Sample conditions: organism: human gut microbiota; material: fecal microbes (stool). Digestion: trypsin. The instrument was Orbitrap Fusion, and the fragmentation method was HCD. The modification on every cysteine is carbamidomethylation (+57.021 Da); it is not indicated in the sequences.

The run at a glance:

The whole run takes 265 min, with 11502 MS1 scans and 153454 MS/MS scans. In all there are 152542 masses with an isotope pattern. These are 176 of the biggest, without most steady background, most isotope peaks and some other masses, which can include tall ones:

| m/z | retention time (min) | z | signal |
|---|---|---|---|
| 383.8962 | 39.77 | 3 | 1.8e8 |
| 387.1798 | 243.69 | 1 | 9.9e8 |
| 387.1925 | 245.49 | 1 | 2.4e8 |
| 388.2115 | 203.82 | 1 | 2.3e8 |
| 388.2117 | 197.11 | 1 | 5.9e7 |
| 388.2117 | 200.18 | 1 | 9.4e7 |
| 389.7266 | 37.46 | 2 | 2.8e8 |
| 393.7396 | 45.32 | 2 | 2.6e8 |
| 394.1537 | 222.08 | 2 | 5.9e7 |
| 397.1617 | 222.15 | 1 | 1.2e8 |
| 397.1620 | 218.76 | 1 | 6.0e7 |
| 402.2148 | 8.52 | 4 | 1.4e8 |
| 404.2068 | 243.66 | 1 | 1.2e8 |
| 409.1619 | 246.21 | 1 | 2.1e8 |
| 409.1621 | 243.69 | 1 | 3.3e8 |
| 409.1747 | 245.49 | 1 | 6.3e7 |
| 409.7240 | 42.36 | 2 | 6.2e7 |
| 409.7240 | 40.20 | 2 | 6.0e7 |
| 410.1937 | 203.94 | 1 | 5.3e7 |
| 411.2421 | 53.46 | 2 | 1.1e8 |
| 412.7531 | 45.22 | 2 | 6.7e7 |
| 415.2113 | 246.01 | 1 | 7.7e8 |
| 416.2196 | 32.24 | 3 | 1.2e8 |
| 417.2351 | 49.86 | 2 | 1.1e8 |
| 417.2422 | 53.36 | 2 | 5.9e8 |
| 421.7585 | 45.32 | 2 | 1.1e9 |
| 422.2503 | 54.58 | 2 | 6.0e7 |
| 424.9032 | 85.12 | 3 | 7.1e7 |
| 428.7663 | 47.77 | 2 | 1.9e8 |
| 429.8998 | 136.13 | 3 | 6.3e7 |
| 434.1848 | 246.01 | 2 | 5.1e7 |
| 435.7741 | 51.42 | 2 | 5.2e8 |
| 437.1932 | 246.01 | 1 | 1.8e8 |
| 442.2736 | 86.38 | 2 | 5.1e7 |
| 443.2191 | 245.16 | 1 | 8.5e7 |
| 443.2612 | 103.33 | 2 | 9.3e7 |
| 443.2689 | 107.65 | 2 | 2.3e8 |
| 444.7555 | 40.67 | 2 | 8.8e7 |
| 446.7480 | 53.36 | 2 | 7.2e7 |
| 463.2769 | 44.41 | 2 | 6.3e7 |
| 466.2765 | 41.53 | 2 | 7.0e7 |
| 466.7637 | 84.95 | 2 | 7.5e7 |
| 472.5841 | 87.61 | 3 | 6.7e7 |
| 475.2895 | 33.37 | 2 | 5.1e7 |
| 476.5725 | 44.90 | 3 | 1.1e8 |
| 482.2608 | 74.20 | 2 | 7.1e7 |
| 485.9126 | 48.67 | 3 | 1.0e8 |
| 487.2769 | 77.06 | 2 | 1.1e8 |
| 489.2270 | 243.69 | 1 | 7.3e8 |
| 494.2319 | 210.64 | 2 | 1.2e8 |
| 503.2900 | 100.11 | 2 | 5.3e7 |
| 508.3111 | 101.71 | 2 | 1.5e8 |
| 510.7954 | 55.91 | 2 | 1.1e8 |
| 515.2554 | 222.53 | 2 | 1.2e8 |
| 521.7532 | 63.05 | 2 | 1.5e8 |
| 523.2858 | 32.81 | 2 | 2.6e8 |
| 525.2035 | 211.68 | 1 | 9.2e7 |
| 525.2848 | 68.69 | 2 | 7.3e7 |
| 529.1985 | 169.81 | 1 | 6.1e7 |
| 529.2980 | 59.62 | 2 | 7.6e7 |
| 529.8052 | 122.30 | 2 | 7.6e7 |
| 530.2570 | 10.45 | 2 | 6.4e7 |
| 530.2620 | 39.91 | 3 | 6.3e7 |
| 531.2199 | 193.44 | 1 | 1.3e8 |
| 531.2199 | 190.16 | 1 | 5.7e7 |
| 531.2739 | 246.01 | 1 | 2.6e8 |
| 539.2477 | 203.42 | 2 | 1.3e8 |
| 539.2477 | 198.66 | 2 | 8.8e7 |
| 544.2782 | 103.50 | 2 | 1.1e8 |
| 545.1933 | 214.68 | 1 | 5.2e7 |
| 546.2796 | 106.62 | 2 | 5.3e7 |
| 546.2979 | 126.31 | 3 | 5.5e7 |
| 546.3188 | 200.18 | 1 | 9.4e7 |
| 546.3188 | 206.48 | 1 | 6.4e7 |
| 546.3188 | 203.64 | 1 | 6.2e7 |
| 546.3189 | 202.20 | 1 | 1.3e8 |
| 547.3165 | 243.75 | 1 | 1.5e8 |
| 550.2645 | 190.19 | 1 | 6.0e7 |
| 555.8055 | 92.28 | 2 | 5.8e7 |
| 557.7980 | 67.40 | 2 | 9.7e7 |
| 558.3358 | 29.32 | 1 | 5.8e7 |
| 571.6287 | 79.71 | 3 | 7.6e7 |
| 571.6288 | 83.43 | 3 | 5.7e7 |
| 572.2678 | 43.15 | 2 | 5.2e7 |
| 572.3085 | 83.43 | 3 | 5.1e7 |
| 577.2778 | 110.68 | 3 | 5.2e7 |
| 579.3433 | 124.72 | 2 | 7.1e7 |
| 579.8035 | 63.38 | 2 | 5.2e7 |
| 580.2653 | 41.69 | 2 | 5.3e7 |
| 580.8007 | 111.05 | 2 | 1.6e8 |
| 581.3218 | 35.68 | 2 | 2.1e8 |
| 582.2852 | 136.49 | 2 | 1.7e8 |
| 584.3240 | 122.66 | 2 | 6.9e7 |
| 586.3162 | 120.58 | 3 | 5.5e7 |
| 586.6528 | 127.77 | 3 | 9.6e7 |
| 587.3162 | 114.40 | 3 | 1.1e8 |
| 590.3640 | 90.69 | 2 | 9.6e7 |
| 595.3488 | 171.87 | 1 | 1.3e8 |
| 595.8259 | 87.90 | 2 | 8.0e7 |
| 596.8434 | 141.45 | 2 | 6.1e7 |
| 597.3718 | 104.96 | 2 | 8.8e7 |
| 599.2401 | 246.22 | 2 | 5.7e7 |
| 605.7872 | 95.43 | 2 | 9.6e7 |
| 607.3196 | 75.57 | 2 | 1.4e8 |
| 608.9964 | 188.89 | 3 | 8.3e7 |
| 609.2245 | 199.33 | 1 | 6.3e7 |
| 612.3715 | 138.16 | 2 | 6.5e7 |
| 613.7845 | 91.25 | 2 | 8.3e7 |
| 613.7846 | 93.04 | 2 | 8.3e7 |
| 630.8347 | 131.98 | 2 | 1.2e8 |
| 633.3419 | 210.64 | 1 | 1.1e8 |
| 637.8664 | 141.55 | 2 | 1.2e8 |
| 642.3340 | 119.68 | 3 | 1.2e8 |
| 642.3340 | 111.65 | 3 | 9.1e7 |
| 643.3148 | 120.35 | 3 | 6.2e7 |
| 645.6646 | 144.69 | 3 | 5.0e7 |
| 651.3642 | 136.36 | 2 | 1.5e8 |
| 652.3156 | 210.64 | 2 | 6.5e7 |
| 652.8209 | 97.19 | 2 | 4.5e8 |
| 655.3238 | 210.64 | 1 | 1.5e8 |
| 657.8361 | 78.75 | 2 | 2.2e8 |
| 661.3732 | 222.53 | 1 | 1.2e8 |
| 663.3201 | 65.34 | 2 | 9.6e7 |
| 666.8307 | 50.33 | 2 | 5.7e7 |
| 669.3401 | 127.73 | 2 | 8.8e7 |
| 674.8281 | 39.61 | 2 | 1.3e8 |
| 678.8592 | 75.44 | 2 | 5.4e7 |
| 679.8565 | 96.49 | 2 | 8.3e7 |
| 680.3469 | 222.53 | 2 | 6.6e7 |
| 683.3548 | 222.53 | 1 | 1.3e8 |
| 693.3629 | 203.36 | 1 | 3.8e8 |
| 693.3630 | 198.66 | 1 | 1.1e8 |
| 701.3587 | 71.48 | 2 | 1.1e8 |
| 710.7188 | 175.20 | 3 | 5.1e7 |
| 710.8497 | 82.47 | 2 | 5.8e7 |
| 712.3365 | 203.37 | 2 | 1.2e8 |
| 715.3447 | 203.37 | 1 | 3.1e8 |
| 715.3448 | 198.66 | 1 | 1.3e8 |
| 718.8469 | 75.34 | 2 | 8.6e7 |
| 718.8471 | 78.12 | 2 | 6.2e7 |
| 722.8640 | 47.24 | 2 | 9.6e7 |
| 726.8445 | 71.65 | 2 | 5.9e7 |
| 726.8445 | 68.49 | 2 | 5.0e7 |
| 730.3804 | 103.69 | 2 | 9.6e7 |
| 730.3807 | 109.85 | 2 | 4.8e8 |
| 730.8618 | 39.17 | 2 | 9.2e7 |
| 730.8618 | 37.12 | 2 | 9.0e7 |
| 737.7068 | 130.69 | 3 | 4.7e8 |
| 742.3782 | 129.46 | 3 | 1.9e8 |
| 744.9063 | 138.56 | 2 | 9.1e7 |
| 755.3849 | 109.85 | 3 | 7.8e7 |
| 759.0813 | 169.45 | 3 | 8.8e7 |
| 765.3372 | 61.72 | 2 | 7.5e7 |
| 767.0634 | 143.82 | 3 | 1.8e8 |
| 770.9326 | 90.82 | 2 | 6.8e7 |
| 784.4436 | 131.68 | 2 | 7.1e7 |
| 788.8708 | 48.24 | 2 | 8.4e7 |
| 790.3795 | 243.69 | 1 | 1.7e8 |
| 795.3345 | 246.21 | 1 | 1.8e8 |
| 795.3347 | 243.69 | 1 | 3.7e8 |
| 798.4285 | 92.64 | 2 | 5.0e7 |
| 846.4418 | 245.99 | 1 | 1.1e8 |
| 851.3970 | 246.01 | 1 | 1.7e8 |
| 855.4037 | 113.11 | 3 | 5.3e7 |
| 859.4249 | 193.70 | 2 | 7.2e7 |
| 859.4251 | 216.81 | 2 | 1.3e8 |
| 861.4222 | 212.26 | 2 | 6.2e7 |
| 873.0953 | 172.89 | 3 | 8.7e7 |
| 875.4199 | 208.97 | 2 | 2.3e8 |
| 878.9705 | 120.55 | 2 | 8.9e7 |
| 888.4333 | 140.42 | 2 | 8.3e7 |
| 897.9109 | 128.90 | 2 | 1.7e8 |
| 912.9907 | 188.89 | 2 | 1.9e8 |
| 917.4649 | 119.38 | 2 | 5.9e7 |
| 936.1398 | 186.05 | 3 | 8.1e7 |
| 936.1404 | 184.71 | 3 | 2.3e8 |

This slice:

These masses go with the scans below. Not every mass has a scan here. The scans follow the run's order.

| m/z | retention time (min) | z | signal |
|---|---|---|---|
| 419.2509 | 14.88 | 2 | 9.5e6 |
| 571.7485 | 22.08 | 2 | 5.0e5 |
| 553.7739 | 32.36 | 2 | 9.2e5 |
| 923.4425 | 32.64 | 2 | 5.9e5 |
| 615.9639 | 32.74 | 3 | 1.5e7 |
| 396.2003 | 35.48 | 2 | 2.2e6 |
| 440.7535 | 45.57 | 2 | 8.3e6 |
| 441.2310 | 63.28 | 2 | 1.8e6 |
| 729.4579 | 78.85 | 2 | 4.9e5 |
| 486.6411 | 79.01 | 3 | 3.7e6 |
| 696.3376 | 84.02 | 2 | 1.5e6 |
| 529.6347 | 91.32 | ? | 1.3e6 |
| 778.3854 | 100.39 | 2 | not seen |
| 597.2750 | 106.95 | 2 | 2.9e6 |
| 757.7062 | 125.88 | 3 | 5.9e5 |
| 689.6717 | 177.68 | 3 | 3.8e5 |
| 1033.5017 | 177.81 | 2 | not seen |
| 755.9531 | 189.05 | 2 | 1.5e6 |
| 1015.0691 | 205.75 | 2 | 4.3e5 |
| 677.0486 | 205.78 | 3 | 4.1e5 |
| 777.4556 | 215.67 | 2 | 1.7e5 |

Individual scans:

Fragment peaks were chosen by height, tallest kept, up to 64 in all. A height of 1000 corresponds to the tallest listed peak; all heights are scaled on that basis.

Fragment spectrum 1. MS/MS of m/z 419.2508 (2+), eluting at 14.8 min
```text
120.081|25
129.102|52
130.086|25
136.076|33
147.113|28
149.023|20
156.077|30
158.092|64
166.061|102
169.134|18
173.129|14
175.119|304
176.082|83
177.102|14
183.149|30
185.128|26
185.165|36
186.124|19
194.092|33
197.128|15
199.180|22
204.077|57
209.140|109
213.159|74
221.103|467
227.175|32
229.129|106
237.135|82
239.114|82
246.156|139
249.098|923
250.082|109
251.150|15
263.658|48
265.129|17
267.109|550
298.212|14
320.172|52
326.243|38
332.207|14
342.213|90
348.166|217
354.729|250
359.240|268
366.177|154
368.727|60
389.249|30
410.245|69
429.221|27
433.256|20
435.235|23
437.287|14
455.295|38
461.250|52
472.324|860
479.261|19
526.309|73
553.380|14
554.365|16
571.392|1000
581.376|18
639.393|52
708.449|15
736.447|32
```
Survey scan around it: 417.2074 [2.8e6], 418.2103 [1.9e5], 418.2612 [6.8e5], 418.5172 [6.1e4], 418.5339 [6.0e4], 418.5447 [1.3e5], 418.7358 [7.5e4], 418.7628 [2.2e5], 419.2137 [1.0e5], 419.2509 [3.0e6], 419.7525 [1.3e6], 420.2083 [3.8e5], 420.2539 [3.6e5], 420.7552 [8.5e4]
Candidates, best first:
- EHVLLAR (very strong, 99%)
Fragment assignments: 175.119 [y_1] | 246.156 [y_2] | 359.240 [y_3] | 472.324 [y_4] | 571.392 [y_5] | 708.449 [y_6] | 354.729 [y_6++] | 267.109 [b_2] | 366.177 [b_3] | 479.261 [b_4] | 158.092 [y_1-NH3] | 229.129 [y_2-NH3] | 342.213 [y_3-NH3] | 455.295 [y_4-NH3] | 554.365 [y_5-NH3] | 249.098 [b_2-H2O] | 348.166 [b_3-H2O] | 461.250 [b_4-H2O] | 239.114 [a_2] | 410.245 [p-H2O++] | 185.128 [LA internal] | 185.165 [VL-CO internal] | 199.180 [LL-CO internal] | 209.140 [HV-CO internal] | 213.159 [VL internal] | 227.175 [LL internal] | 237.135 [HV internal] | 298.212 [LLA internal] | 326.243 [VLL internal]

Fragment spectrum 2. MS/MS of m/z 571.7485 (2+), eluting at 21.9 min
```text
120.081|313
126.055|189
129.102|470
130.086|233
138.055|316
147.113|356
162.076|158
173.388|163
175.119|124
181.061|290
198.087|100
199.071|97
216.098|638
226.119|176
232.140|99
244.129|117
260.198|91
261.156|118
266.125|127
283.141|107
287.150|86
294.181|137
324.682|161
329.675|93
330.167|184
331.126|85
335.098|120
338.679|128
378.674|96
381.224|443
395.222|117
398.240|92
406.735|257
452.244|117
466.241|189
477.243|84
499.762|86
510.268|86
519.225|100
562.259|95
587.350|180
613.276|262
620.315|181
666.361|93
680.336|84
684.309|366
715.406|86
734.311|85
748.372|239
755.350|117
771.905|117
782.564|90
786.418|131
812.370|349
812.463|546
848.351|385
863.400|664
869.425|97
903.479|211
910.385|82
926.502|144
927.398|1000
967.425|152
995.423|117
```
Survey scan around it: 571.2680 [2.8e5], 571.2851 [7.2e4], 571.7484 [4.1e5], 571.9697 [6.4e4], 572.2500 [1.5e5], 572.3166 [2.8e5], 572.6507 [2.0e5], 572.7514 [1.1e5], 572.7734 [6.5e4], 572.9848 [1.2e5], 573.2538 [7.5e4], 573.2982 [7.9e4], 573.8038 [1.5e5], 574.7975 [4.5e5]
Candidates, best first:
- SQDGAAM(+15.99)SFGR (very strong, 99%)
Fragment assignments: 175.119 [y_1] | 232.140 [y_2] | 466.241 [y_4] | 613.276 [y_5] | 684.309 [y_6] | 755.350 [y_7] | 812.370 [y_8] | 927.398 [y_9] | 216.098 [b_2] | 331.126 [b_3] | 620.315 [y_6-CH4SO] | 748.372 [y_8-CH4SO] | 863.400 [y_9-CH4SO] | 519.225 [y_10-H2O++] | 198.087 [b_2-H2O] | 199.071 [b_2-NH3] | 120.081 [imm. F]

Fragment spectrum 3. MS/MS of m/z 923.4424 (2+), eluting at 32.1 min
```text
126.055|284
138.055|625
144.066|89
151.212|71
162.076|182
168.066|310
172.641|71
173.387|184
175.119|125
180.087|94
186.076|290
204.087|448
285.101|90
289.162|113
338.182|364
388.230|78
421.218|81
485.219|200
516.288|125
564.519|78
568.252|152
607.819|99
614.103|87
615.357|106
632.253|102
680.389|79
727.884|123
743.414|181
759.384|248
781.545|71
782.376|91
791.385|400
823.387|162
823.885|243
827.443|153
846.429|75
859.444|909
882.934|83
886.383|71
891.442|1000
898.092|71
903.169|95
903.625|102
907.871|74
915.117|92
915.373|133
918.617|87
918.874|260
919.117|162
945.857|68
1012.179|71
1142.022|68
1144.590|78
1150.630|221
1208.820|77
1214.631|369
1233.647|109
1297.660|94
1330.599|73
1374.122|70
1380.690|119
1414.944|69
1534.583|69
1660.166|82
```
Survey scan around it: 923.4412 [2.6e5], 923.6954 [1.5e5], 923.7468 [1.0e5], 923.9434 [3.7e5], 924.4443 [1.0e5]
Candidates, best first:
- TVHMM(+31.99)PM(+15.99)QVQVQVNR (moderate, 70%)
- TVHM(+31.99)MPM(+15.99)QVQVQVNR (very weak, 20%)
Fragment assignments for the first candidate: 175.119 [y_1] | 289.162 [y_2] | 388.230 [y_3] | 516.288 [y_4] | 615.357 [y_5] | 743.414 [y_6] | 1214.631 [y_10] | 607.819 [y_10++] | 823.387 [y_13++] | 338.182 [b_3] | 632.253 [b_5] | 1330.599 [b_11] | 1150.630 [y_10-CH4SO] | 791.385 [y_13-CH4SO++] | 891.442 [p-CH4SO++] | 823.885 [y_13++ isotope]

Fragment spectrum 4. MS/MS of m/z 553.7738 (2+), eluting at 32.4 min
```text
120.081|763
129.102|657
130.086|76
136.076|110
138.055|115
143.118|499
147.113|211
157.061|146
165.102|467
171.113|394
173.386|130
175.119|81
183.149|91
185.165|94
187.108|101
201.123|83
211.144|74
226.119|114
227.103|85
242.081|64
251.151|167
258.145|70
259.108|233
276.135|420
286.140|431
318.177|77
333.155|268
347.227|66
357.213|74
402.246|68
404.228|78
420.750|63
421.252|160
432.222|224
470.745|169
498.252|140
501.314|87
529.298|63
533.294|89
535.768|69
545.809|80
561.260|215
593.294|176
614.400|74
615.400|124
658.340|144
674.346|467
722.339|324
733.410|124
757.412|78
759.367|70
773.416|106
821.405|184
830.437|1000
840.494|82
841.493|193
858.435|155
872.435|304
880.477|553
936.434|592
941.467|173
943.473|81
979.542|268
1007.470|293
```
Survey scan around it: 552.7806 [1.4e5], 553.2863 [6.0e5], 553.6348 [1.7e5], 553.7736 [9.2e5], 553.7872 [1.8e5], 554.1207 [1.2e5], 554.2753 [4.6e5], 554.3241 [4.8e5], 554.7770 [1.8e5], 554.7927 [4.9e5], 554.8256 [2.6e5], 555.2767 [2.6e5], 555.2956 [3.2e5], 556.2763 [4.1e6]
Candidates, best first:
- VADVEAM(+15.99)VEK (very strong, 99%)
Fragment assignments: 147.113 [y_1] | 593.294 [y_5] | 722.339 [y_6] | 821.405 [y_7] | 936.434 [y_8] | 1007.470 [y_9] | 171.113 [b_2] | 286.140 [b_3] | 129.102 [y_1-H2O] | 130.086 [y_1-NH3] | 357.213 [y_3-H2O] | 529.298 [y_5-CH4SO] | 658.340 [y_6-CH4SO] | 757.412 [y_7-CH4SO] | 872.435 [y_8-CH4SO] | 943.473 [y_9-CH4SO] | 143.118 [a_2] | 258.145 [a_3]

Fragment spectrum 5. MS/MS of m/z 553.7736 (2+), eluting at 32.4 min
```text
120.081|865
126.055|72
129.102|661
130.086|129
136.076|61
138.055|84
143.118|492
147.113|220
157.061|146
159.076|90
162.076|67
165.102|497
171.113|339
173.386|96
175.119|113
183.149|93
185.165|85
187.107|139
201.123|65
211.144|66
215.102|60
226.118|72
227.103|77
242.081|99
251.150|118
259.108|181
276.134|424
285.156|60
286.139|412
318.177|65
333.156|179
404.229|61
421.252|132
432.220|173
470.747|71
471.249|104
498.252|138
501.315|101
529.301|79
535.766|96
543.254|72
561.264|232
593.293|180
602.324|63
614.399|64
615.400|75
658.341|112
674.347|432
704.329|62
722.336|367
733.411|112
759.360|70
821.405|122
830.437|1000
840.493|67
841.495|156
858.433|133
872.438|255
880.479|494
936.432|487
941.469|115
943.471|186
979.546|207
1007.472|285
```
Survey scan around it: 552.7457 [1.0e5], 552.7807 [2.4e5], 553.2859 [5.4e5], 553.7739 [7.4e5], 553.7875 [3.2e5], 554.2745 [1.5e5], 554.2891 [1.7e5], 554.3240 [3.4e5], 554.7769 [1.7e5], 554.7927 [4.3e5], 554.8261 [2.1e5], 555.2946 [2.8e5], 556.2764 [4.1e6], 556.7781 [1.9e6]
The same precursor as scan 4 and at about the same time. Recurring here: scan 4's b_2, b_3, y_1, y_5, y_6, y_7, y_8 and y_9.
Candidates, best first:
- VADVEAM(+15.99)VEK (very strong, 99%)
Fragment assignments: 147.113 [y_1] | 593.293 [y_5] | 722.336 [y_6] | 821.405 [y_7] | 936.432 [y_8] | 1007.472 [y_9] | 171.113 [b_2] | 286.139 [b_3] | 129.102 [y_1-H2O] | 130.086 [y_1-NH3] | 529.301 [y_5-CH4SO] | 658.341 [y_6-CH4SO] | 704.329 [y_6-H2O] | 872.438 [y_8-CH4SO] | 943.471 [y_9-CH4SO] | 143.118 [a_2]

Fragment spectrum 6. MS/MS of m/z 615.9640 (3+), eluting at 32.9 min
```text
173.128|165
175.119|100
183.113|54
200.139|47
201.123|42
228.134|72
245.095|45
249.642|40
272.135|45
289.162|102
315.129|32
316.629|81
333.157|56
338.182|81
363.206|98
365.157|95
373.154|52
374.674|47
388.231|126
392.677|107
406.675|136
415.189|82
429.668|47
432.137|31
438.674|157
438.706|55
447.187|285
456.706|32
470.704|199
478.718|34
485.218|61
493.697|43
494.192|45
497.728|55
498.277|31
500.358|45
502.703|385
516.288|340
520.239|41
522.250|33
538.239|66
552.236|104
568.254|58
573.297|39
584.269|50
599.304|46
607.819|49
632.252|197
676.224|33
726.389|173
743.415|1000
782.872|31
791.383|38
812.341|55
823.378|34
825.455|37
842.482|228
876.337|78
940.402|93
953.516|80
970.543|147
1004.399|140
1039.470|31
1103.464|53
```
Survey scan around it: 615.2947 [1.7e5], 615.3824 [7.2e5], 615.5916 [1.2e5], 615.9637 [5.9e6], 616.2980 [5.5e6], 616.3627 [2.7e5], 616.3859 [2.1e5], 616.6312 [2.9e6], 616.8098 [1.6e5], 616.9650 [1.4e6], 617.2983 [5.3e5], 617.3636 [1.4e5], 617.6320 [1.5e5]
Candidates, best first:
- TVHMM(+31.99)PM(+15.99)QVQVQVNR (weak, 55%)
- TVHM(+31.99)MPM(+15.99)QVQVQVNR (very weak, 25%)
- TVHM(+31.99)MP(+15.99)MQVQVQVNR (very weak, 5%)
Fragment assignments for the first candidate: 175.119 [y_1] | 289.162 [y_2] | 388.231 [y_3] | 516.288 [y_4] | 743.415 [y_6] | 842.482 [y_7] | 970.543 [y_8] | 607.819 [y_10++] | 823.378 [y_13++] | 201.123 [b_2] | 338.182 [b_3] | 632.252 [b_5] | 316.629 [b_5++] | 365.157 [b_6++] | 876.337 [b_7] | 438.674 [b_7++] | 1004.399 [b_8] | 502.703 [b_8++] | 1103.464 [b_9] | 552.236 [b_9++] | 272.135 [y_2-NH3] | 498.277 [y_4-H2O] | 726.389 [y_6-NH3] | 825.455 [y_7-NH3] | 953.516 [y_8-NH3] | 599.304 [y_10-NH3++] | 791.383 [y_13-CH4SO++] | 183.113 [b_2-H2O] | 812.341 [b_7-CH4SO] | 429.668 [b_7-H2O++] | 940.402 [b_8-CH4SO] | 493.697 [b_8-H2O++] | 494.192 [b_8-NH3++] | 1039.470 [b_9-CH4SO] | 173.128 [a_2] | 200.139 [QV-CO internal] | 228.134 [QV internal] | 245.095 [PM(+15.99) internal] | 373.154 [PM(+15.99)Q internal] | 432.137 [HMM(+31.99) internal]

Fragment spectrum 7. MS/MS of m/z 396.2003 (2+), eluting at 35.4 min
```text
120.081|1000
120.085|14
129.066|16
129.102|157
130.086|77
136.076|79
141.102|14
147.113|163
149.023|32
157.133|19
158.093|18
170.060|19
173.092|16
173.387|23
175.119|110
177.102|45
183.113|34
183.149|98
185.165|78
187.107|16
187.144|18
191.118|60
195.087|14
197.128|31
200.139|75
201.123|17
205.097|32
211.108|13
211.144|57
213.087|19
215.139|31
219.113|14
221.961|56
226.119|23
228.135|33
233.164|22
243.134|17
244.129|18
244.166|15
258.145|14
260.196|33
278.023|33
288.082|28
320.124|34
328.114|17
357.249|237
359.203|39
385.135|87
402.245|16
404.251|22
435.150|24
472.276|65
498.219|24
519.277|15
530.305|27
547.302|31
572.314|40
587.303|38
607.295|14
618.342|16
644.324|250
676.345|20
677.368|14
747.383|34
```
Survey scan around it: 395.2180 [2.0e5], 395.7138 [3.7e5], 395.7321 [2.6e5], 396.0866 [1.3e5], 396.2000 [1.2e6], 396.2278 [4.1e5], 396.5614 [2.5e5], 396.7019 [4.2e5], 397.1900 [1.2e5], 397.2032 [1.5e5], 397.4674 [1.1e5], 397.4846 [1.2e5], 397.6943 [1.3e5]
Candidates, best first:
- FGDDPIK (very strong, 99%)
Fragment assignments: 147.113 [y_1] | 260.196 [y_2] | 357.249 [y_3] | 472.276 [y_4] | 587.303 [y_5] | 644.324 [y_6] | 205.097 [b_2] | 320.124 [b_3] | 435.150 [b_4] | 129.102 [y_1-H2O] | 130.086 [y_1-NH3] | 177.102 [a_2] | 183.149 [PI-CO internal] | 211.144 [PI internal] | 213.087 [DP internal] | 288.082 [GDD internal] | 328.114 [DDP internal] | 385.135 [GDDP internal] | 120.081 [imm. F]

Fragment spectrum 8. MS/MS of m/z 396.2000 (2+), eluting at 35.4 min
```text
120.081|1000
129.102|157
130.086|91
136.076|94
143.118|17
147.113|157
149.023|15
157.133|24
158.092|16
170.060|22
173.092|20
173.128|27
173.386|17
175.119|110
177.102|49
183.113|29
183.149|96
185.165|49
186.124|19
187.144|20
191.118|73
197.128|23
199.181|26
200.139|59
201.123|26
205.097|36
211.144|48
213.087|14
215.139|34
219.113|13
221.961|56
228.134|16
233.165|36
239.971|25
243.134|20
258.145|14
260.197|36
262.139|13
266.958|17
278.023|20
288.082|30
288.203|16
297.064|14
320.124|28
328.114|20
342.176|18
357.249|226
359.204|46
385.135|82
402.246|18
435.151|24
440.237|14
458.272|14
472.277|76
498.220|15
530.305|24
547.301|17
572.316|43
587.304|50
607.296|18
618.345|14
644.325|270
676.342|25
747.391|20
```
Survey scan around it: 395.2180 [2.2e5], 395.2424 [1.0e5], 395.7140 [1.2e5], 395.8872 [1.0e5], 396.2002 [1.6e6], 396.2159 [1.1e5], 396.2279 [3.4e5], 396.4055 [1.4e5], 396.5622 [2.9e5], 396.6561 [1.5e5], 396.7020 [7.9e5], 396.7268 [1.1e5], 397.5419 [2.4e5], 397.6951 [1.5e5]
The same precursor as scan 7 and at about the same time. Recurring here: that scan's b_3, b_4, y_1, y_2, y_3, y_4, y_5 and y_6.
Candidates, best first:
- FGDDPIK (very strong, 99%)
Fragment assignments: 147.113 [y_1] | 260.197 [y_2] | 357.249 [y_3] | 472.277 [y_4] | 587.304 [y_5] | 644.325 [y_6] | 205.097 [b_2] | 320.124 [b_3] | 435.151 [b_4] | 129.102 [y_1-H2O] | 130.086 [y_1-NH3] | 177.102 [a_2] | 183.149 [PI-CO internal] | 211.144 [PI internal] | 213.087 [DP internal] | 288.082 [GDD internal] | 328.114 [DDP internal] | 385.135 [GDDP internal] | 120.081 [imm. F]

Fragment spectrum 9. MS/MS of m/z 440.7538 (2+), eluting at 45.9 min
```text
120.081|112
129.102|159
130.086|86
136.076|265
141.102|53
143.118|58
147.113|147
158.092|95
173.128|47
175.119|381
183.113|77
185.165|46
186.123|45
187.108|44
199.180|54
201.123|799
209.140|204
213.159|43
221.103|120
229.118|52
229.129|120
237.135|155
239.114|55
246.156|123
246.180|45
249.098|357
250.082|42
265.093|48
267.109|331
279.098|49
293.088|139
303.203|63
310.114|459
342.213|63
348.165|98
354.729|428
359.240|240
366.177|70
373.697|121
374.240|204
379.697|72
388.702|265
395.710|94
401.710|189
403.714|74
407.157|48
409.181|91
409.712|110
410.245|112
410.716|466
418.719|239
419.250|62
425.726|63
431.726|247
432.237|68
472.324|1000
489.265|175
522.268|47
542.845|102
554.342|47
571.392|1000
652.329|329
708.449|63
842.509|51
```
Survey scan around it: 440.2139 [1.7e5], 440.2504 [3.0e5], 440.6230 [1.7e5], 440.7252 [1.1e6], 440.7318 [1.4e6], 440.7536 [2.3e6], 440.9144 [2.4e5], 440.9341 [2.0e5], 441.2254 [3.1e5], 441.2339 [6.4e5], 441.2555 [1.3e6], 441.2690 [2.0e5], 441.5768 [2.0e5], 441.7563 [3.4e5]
Relative to scan 1, this peptide measures about 43.01 Da heavier. Shared peaks include that scan's y_1, y_2, y_3, y_4, y_5, y_6 and y_6++. Shifted by that mass: scan 1's b_2 to 310.114, b_3 to 409.181, b_4 to 522.268.
Candidates, best first:
- (+43.01)-EHVLLAR (strong, 90%)
Fragment assignments: 175.119 [y_1] | 246.156 [y_2] | 359.240 [y_3] | 472.324 [y_4] | 571.392 [y_5] | 708.449 [y_6] | 354.729 [y_6++] | 310.114 [b_2] | 409.181 [b_3] | 522.268 [b_4] | 158.092 [y_1-NH3] | 229.129 [y_2-NH3] | 342.213 [y_3-NH3] | 432.237 [p-NH3++]

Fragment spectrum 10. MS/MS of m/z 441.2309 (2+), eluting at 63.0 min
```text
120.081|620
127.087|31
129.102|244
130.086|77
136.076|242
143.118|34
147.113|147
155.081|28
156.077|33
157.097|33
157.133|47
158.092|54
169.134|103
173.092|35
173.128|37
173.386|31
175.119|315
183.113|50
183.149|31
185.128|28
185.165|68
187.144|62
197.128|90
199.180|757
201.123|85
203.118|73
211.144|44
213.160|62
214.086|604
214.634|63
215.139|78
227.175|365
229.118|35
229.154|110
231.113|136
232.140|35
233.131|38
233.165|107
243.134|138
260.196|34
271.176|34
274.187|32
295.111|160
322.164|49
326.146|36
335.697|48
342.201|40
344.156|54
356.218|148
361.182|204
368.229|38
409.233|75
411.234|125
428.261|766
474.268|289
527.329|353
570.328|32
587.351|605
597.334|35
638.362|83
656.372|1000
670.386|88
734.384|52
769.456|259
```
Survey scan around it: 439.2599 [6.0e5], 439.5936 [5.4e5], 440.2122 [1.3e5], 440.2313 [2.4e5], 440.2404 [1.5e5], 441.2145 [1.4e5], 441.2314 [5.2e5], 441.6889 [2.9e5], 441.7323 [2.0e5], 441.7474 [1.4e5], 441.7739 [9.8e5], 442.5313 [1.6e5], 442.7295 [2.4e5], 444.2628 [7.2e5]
Candidates, best first:
- FM(+15.99)IIGER (weak, 50%)
- FM(+15.99)LLGER (weak, 50%)
Fragment assignments for the first candidate: 175.119 [y_1] | 361.182 [y_3] | 474.268 [y_4] | 587.351 [y_5] | 734.384 [y_6] | 295.111 [b_2] | 158.092 [y_1-NH3] | 344.156 [y_3-NH3] | 570.328 [y_5-NH3] | 670.386 [y_6-CH4SO] | 231.113 [b_2-CH4SO] | 409.233 [p-CH4SO++] | 120.081 [imm. F]

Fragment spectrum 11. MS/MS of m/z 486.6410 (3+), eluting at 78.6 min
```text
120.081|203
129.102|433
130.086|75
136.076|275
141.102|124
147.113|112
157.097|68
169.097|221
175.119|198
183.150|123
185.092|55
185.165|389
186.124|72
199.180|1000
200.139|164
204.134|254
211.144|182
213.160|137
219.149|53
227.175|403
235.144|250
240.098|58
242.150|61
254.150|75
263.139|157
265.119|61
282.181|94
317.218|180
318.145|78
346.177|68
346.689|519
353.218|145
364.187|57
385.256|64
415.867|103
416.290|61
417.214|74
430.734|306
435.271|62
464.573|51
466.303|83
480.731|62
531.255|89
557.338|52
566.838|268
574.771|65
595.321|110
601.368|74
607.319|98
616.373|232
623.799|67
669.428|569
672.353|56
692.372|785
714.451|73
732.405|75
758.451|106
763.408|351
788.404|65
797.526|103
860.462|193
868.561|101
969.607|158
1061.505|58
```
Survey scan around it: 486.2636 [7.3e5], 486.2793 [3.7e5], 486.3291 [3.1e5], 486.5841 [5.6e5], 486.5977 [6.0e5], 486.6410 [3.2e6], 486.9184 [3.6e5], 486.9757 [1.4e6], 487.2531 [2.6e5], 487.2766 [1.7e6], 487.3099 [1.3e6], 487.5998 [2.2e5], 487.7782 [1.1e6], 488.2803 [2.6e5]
Candidates, best first:
- LIVYTAKPGVVIGK (very strong, 99%)
Fragment assignments: 147.113 [y_1] | 204.134 [y_2] | 317.218 [y_3] | 416.290 [y_4] | 669.428 [y_7] | 797.526 [y_8] | 868.561 [y_9] | 969.607 [y_10] | 566.838 [y_11++] | 616.373 [y_12++] | 227.175 [b_2] | 129.102 [y_1-H2O] | 130.086 [y_1-NH3] | 186.124 [y_2-H2O] | 199.180 [a_2] | 254.150 [PGV internal] | 346.177 [VYT-H2O internal] | 353.218 [PGVV internal] | 364.187 [VYT internal] | 466.303 [PGVVI internal] | 136.076 [imm. Y]

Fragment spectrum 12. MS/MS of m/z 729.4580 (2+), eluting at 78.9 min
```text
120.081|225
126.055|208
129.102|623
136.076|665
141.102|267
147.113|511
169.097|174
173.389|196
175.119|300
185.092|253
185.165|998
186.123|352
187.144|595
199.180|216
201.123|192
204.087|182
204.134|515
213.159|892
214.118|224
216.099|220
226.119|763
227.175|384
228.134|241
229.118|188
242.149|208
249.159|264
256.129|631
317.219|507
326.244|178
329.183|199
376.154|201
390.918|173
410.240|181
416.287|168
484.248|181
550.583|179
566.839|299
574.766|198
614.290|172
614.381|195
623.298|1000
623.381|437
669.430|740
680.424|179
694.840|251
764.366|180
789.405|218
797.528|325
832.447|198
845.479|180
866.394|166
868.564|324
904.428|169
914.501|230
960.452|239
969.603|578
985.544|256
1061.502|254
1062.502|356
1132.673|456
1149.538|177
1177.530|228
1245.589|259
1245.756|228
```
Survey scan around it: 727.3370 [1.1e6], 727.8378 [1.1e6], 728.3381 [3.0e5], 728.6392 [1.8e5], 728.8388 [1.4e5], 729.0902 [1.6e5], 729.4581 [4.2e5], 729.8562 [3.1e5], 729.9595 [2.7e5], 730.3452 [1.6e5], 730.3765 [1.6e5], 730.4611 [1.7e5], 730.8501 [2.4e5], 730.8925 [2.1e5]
The same neutral mass as scan 11, in a different charge state and at about the same time. Shared peaks include that scan's y_2, y_3, y_4, y_7, y_8, y_9, y_10 and y_11++.
Candidates, best first:
- LIVYTAKPGVVIGK (very strong, 99%)
Fragment assignments: 147.113 [y_1] | 204.134 [y_2] | 317.219 [y_3] | 416.287 [y_4] | 669.430 [y_7] | 797.528 [y_8] | 868.564 [y_9] | 969.603 [y_10] | 1132.673 [y_11] | 566.839 [y_11++] | 227.175 [b_2] | 326.244 [b_3] | 129.102 [y_1-H2O] | 186.123 [y_2-H2O] | 199.180 [a_2] | 136.076 [imm. Y]

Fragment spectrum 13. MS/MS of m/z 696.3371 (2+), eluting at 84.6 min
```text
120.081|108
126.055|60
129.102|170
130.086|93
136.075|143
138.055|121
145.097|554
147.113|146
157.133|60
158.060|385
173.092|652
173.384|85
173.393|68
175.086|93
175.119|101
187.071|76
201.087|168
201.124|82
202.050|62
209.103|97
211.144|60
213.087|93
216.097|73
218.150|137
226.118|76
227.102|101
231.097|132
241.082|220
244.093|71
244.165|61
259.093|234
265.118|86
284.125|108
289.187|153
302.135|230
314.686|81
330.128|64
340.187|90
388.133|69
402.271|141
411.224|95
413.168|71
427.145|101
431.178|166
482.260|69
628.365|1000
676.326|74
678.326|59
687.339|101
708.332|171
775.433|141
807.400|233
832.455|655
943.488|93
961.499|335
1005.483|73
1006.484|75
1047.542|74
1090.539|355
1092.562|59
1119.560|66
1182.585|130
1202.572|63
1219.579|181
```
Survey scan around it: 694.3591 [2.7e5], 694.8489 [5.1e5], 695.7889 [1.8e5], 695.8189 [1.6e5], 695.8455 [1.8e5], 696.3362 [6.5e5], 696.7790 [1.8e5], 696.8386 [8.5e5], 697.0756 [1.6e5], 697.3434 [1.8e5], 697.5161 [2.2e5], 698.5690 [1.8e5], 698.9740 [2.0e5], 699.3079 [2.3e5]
Candidates, best first:
- TAEEEGFPELAAK (very strong, 99%)
Fragment assignments: 147.113 [y_1] | 218.150 [y_2] | 289.187 [y_3] | 402.271 [y_4] | 628.365 [y_6] | 314.686 [y_6++] | 775.433 [y_7] | 832.455 [y_8] | 961.499 [y_9] | 1090.539 [y_10] | 1219.579 [y_11] | 173.092 [b_2] | 302.135 [b_3] | 431.178 [b_4] | 129.102 [y_1-H2O] | 130.086 [y_1-NH3] | 201.124 [y_2-NH3] | 943.488 [y_9-H2O] | 284.125 [b_3-H2O] | 413.168 [b_4-H2O] | 145.097 [a_2] | 187.071 [EG internal] | 201.087 [AE internal] | 227.102 [PE internal] | 231.097 [EE-CO internal] | 241.082 [EE-H2O internal] | 259.093 [EE internal] | 330.128 [AEE internal] | 340.187 [PEL internal] | 388.133 [EEE internal] | 411.224 [PELA internal] | 482.260 [PELAA internal] | 120.081 [imm. F]

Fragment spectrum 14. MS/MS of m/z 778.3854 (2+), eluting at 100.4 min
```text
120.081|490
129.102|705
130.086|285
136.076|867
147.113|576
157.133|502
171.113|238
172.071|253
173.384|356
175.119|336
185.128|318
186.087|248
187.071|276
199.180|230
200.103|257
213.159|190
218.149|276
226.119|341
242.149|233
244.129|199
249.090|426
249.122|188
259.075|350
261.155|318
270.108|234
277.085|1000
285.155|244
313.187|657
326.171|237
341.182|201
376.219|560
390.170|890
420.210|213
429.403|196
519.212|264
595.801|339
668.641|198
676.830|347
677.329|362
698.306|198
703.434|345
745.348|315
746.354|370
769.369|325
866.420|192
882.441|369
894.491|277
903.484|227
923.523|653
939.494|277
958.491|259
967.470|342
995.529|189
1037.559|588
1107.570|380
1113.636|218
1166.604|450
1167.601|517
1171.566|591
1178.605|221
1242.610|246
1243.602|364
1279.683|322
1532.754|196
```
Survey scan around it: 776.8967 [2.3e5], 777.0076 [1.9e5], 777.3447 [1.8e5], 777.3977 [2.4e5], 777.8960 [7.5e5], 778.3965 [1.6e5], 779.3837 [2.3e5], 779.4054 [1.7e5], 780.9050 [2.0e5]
Candidates, best first: not identified

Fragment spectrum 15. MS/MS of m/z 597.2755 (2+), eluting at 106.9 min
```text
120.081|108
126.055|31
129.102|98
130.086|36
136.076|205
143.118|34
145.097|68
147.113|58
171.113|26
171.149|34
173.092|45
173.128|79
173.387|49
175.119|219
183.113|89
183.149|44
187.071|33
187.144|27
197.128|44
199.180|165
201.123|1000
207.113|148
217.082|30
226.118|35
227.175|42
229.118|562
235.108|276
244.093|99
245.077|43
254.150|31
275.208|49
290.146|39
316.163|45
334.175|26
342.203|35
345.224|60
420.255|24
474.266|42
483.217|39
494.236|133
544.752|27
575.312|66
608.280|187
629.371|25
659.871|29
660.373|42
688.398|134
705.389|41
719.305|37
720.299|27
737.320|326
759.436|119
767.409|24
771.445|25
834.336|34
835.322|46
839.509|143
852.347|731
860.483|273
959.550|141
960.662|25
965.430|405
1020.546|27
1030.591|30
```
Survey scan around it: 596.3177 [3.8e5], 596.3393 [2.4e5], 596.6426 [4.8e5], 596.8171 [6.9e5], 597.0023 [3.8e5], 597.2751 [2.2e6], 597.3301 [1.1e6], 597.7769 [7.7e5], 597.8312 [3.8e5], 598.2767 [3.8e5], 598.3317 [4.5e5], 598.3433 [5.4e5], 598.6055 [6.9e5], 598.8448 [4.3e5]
Candidates, best first:
- DLLDENGFDR (very strong, 99%)
Fragment assignments: 175.119 [y_1] | 290.146 [y_2] | 494.236 [y_4] | 608.280 [y_5] | 737.320 [y_6] | 852.347 [y_7] | 965.430 [y_8] | 483.217 [y_8++] | 229.118 [b_2] | 342.203 [b_3] | 719.305 [y_6-H2O] | 720.299 [y_6-NH3] | 834.336 [y_7-H2O] | 835.322 [y_7-NH3] | 201.123 [a_2] | 199.180 [LL-CO internal] | 217.082 [DE-CO internal] | 227.175 [LL internal] | 244.093 [EN internal] | 245.077 [DE internal] | 120.081 [imm. F]

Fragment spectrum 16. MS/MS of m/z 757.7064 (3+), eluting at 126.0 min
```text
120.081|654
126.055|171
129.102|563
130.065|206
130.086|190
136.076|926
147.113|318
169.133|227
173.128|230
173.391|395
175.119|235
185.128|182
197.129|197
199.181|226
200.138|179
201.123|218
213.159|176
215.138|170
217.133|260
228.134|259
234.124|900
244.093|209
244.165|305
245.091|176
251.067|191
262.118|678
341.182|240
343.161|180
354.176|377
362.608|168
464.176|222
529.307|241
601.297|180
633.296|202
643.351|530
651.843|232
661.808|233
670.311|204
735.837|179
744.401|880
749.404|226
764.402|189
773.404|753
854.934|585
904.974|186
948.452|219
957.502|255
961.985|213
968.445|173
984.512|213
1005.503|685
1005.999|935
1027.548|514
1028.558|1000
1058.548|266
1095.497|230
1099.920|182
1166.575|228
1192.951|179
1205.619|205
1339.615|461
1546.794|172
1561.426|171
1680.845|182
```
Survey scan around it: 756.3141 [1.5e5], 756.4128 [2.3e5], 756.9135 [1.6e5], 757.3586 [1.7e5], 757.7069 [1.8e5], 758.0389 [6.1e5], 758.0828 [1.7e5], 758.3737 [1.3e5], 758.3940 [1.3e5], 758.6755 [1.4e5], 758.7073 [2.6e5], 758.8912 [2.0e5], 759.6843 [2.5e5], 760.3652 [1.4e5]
Candidates, best first:
- NFSDVYPDKFTNVTNGVTPR (very strong, 99%)
Fragment assignments: 175.119 [y_1] | 529.307 [y_5] | 643.351 [y_6] | 744.401 [y_7] | 957.502 [y_9] | 1058.548 [y_10] | 1205.619 [y_11] | 773.404 [y_14++] | 854.934 [y_15++] | 961.985 [y_17++] | 1005.503 [y_18++] | 262.118 [b_2] | 464.176 [b_4] | 228.134 [y_4-NH3++] | 764.402 [y_14-H2O++] | 245.091 [b_2-NH3] | 234.124 [a_2] | 173.128 [VT-CO internal] | 201.123 [VT internal] | 341.182 [PDK internal] | 120.081 [imm. F] | 136.076 [imm. Y] | 1005.999 [y_18++ isotope]

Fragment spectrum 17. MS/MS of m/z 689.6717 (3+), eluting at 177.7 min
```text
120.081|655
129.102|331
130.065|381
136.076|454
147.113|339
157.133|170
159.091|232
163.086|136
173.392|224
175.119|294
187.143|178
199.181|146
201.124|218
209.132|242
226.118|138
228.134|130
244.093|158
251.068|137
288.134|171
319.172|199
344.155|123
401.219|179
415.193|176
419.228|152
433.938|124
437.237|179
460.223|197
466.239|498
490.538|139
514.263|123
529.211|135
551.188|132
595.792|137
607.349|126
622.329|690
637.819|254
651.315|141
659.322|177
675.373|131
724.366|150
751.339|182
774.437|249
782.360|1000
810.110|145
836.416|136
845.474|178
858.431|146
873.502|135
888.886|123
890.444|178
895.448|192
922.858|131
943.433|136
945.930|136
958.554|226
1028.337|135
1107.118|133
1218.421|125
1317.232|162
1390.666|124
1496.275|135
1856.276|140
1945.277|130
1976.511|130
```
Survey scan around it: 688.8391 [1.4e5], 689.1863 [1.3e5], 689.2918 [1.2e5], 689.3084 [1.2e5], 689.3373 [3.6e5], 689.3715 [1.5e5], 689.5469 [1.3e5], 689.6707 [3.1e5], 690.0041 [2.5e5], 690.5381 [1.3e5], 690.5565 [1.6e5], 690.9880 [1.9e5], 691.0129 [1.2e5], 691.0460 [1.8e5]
Candidates, best first:
- AGTNAVDLSVDQLCGVFSGR with an M+1 precursor (strong, 90%)
Fragment assignments: 175.119 [y_1] | 319.172 [y_3] | 466.239 [y_4] | 622.329 [y_6] | 782.360 [y_7] | 895.448 [y_8] | 344.155 [b_4] | 415.193 [b_5] | 514.263 [b_6] | 724.366 [b_8-H2O] | 120.081 [imm. F]

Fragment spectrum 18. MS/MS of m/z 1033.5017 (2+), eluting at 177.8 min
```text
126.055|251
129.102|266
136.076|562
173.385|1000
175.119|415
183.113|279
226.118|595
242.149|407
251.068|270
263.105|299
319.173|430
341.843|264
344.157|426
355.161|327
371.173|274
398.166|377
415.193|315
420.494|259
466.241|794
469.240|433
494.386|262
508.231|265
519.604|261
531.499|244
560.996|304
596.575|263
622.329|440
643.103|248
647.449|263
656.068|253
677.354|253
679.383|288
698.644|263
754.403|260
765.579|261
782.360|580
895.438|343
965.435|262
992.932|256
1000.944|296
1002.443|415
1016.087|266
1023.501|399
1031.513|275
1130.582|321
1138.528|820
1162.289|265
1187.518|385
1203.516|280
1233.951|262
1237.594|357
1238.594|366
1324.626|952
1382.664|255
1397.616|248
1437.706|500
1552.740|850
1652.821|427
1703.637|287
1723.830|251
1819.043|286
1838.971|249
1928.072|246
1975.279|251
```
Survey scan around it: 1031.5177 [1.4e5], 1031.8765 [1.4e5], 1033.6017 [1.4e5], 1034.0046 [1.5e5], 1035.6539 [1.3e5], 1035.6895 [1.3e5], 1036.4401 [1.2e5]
Candidates, best first:
- AGTNAVDLSVDQLCGVFSGR (very strong, 99%)
Fragment assignments: 175.119 [y_1] | 319.173 [y_3] | 466.241 [y_4] | 622.329 [y_6] | 782.360 [y_7] | 895.438 [y_8] | 1023.501 [y_9] | 1138.528 [y_10] | 1237.594 [y_11] | 1324.626 [y_12] | 1437.706 [y_13] | 1552.740 [y_14] | 344.157 [b_4] | 415.193 [b_5] | 398.166 [b_5-NH3] | 1238.594 [y_11 isotope]

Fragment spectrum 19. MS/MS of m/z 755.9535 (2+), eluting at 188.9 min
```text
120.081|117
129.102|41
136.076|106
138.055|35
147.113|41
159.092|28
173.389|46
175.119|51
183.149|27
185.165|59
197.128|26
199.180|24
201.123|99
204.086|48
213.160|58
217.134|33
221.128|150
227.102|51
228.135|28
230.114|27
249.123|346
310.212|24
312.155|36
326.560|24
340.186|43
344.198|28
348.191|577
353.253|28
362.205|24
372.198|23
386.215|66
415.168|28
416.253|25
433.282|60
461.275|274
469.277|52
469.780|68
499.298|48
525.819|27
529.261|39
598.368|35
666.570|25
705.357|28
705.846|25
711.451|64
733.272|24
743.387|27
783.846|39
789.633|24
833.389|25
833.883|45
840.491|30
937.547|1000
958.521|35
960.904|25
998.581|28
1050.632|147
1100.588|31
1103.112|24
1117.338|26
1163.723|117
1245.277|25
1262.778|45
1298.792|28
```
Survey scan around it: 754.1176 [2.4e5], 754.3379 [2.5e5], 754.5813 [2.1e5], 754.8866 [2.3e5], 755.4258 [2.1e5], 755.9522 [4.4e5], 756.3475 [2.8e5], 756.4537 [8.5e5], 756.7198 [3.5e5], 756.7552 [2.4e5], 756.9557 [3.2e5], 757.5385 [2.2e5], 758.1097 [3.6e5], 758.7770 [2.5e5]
Candidates, best first:
- TFVIIPELVLPNR (very strong, 99%)
Fragment assignments: 175.119 [y_1] | 386.215 [y_3] | 499.298 [y_4] | 598.368 [y_5] | 711.451 [y_6] | 840.491 [y_7] | 937.547 [y_8] | 469.277 [y_8++] | 1050.632 [y_9] | 525.819 [y_9++] | 1163.723 [y_10] | 1262.778 [y_11] | 249.123 [b_2] | 348.191 [b_3] | 461.275 [b_4] | 221.128 [a_2] | 433.282 [a_4] | 185.165 [VI-CO internal] | 213.160 [VI internal] | 227.102 [PE internal] | 310.212 [VLP internal] | 340.186 [IPE internal] | 120.081 [imm. F]

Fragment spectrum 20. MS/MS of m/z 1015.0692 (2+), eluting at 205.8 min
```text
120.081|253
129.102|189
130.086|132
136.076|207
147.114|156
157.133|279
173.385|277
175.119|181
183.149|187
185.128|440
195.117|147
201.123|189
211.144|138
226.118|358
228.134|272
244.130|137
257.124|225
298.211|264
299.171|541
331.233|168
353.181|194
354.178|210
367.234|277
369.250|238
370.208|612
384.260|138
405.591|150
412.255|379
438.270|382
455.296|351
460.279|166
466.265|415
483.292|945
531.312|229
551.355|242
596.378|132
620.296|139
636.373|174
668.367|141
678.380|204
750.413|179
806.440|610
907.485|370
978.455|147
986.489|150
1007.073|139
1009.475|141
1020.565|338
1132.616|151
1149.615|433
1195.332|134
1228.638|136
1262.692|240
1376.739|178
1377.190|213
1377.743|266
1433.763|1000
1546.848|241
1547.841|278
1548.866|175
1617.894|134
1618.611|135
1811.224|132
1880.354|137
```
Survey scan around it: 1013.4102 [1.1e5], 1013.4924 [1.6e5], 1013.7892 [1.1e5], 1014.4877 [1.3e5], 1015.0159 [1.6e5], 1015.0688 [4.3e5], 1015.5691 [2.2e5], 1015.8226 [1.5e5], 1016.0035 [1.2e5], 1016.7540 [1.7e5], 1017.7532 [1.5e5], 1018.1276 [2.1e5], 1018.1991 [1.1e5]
Candidates, best first:
- ALLNAIGNLELTGAFAEALK (very strong, 99%)
Fragment assignments: 147.114 [y_1] | 331.233 [y_3] | 460.279 [y_4] | 531.312 [y_5] | 678.380 [y_6] | 806.440 [y_8] | 907.485 [y_9] | 1020.565 [y_10] | 1149.615 [y_11] | 1262.692 [y_12] | 1376.739 [y_13] | 1433.763 [y_14] | 1546.848 [y_15] | 1617.894 [y_16] | 185.128 [b_2] | 298.211 [b_3] | 412.255 [b_4] | 483.292 [b_5] | 596.378 [b_6] | 129.102 [y_1-H2O] | 130.086 [y_1-NH3] | 466.265 [b_5-NH3] | 636.373 [b_7-NH3] | 750.413 [b_8-NH3] | 157.133 [a_2] | 384.260 [a_4] | 455.296 [a_5] | 228.134 [LN internal] | 299.171 [LNA internal] | 120.081 [imm. F] | 1377.743 [y_13 isotope] | 1547.841 [y_15 isotope]

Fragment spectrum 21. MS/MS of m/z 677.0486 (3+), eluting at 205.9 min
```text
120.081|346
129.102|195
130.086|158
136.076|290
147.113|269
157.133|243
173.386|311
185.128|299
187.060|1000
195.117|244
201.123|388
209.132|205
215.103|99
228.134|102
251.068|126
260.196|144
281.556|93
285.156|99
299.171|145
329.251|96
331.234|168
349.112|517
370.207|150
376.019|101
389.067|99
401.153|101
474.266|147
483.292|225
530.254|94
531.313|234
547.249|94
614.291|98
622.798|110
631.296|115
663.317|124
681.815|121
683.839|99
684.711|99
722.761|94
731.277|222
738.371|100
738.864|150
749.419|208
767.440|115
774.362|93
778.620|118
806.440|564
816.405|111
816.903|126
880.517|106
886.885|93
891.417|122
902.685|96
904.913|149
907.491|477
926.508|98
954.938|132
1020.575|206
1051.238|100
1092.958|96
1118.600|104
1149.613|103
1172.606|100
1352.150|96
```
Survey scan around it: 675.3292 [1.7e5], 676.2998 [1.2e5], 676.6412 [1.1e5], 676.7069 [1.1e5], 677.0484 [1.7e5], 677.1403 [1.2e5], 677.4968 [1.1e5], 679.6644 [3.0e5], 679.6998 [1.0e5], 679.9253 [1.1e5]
Same neutral mass as scan 20, in a different charge state and at about the same time. The peaks in common include scan 20's b_5, y_1, y_3, y_5, y_8, y_9, y_10 and y_11.
Candidates, best first:
- ALLNAIGNLELTGAFAEALK (very strong, 99%)
Fragment assignments: 147.113 [y_1] | 260.196 [y_2] | 331.234 [y_3] | 531.313 [y_5] | 749.419 [y_7] | 806.440 [y_8] | 907.491 [y_9] | 1020.575 [y_10] | 1149.613 [y_11] | 185.128 [b_2] | 483.292 [b_5] | 767.440 [b_8] | 880.517 [b_9] | 129.102 [y_1-H2O] | 130.086 [y_1-NH3] | 157.133 [a_2] | 285.156 [IGN internal] | 299.171 [LNA internal] | 120.081 [imm. F]

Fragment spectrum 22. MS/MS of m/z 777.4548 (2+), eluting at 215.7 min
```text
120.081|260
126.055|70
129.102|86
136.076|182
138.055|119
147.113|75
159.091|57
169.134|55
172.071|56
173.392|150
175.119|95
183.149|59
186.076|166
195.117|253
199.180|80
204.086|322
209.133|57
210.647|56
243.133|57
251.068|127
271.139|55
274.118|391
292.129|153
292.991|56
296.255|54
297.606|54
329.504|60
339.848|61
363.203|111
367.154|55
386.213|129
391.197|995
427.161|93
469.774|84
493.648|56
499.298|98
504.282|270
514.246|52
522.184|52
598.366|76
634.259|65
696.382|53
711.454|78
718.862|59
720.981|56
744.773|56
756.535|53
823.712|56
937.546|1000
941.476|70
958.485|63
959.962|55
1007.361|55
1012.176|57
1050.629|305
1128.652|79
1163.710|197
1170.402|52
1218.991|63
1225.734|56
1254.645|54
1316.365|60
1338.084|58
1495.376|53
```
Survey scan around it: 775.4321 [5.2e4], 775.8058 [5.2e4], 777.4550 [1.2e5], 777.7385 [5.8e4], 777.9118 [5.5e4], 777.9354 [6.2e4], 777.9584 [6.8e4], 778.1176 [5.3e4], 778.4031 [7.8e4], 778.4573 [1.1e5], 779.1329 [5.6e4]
Compared with scan 19, the neutral mass is about 43.00 Da heavier. The peaks in common include scan 19's y_1, y_3, y_4, y_5, y_6, y_8, y_9 and y_10. Moved by the same mass: scan 19's b_2 to 292.129, b_3 to 391.197, b_4 to 504.282.
Candidates, best first:
- (+43.01)-TFVIIPELVLPNR (strong, 90%)
Fragment assignments: 175.119 [y_1] | 386.213 [y_3] | 499.298 [y_4] | 598.366 [y_5] | 711.454 [y_6] | 937.546 [y_8] | 1050.629 [y_9] | 1163.710 [y_10] | 292.129 [b_2] | 391.197 [b_3] | 504.282 [b_4] | 274.118 [b_2-H2O] | 363.203 [a_3] | 243.133 [EL internal] | 120.081 [imm. F]

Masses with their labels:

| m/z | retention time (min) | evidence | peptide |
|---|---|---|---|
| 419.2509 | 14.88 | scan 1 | EHVLLAR |
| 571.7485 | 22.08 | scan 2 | SQDGAAM(+15.99)SFGR |
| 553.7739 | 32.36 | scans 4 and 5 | VADVEAM(+15.99)VEK |
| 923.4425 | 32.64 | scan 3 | TVHMM(+31.99)PM(+15.99)QVQVQVNR (site uncertain) |
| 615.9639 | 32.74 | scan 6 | TVHMM(+31.99)PM(+15.99)QVQVQVNR (site uncertain) |
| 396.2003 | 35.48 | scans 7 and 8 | FGDDPIK |
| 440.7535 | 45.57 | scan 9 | (+43.01)-EHVLLAR |
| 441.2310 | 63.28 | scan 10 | FM(+15.99)IIGER (I or L uncertain) |
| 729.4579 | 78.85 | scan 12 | LIVYTAKPGVVIGK |
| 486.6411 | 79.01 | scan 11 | LIVYTAKPGVVIGK |
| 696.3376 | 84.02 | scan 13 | TAEEEGFPELAAK |
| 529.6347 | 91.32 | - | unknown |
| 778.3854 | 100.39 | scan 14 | unknown |
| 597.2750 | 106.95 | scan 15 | DLLDENGFDR |
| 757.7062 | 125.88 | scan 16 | NFSDVYPDKFTNVTNGVTPR |
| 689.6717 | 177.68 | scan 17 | AGTNAVDLSVDQLCGVFSGR with an M+1 precursor |
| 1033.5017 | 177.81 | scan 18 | AGTNAVDLSVDQLCGVFSGR |
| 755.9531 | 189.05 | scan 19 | TFVIIPELVLPNR |
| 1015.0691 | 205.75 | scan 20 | ALLNAIGNLELTGAFAEALK |
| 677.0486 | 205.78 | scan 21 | ALLNAIGNLELTGAFAEALK |
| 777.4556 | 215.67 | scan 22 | (+43.01)-TFVIIPELVLPNR |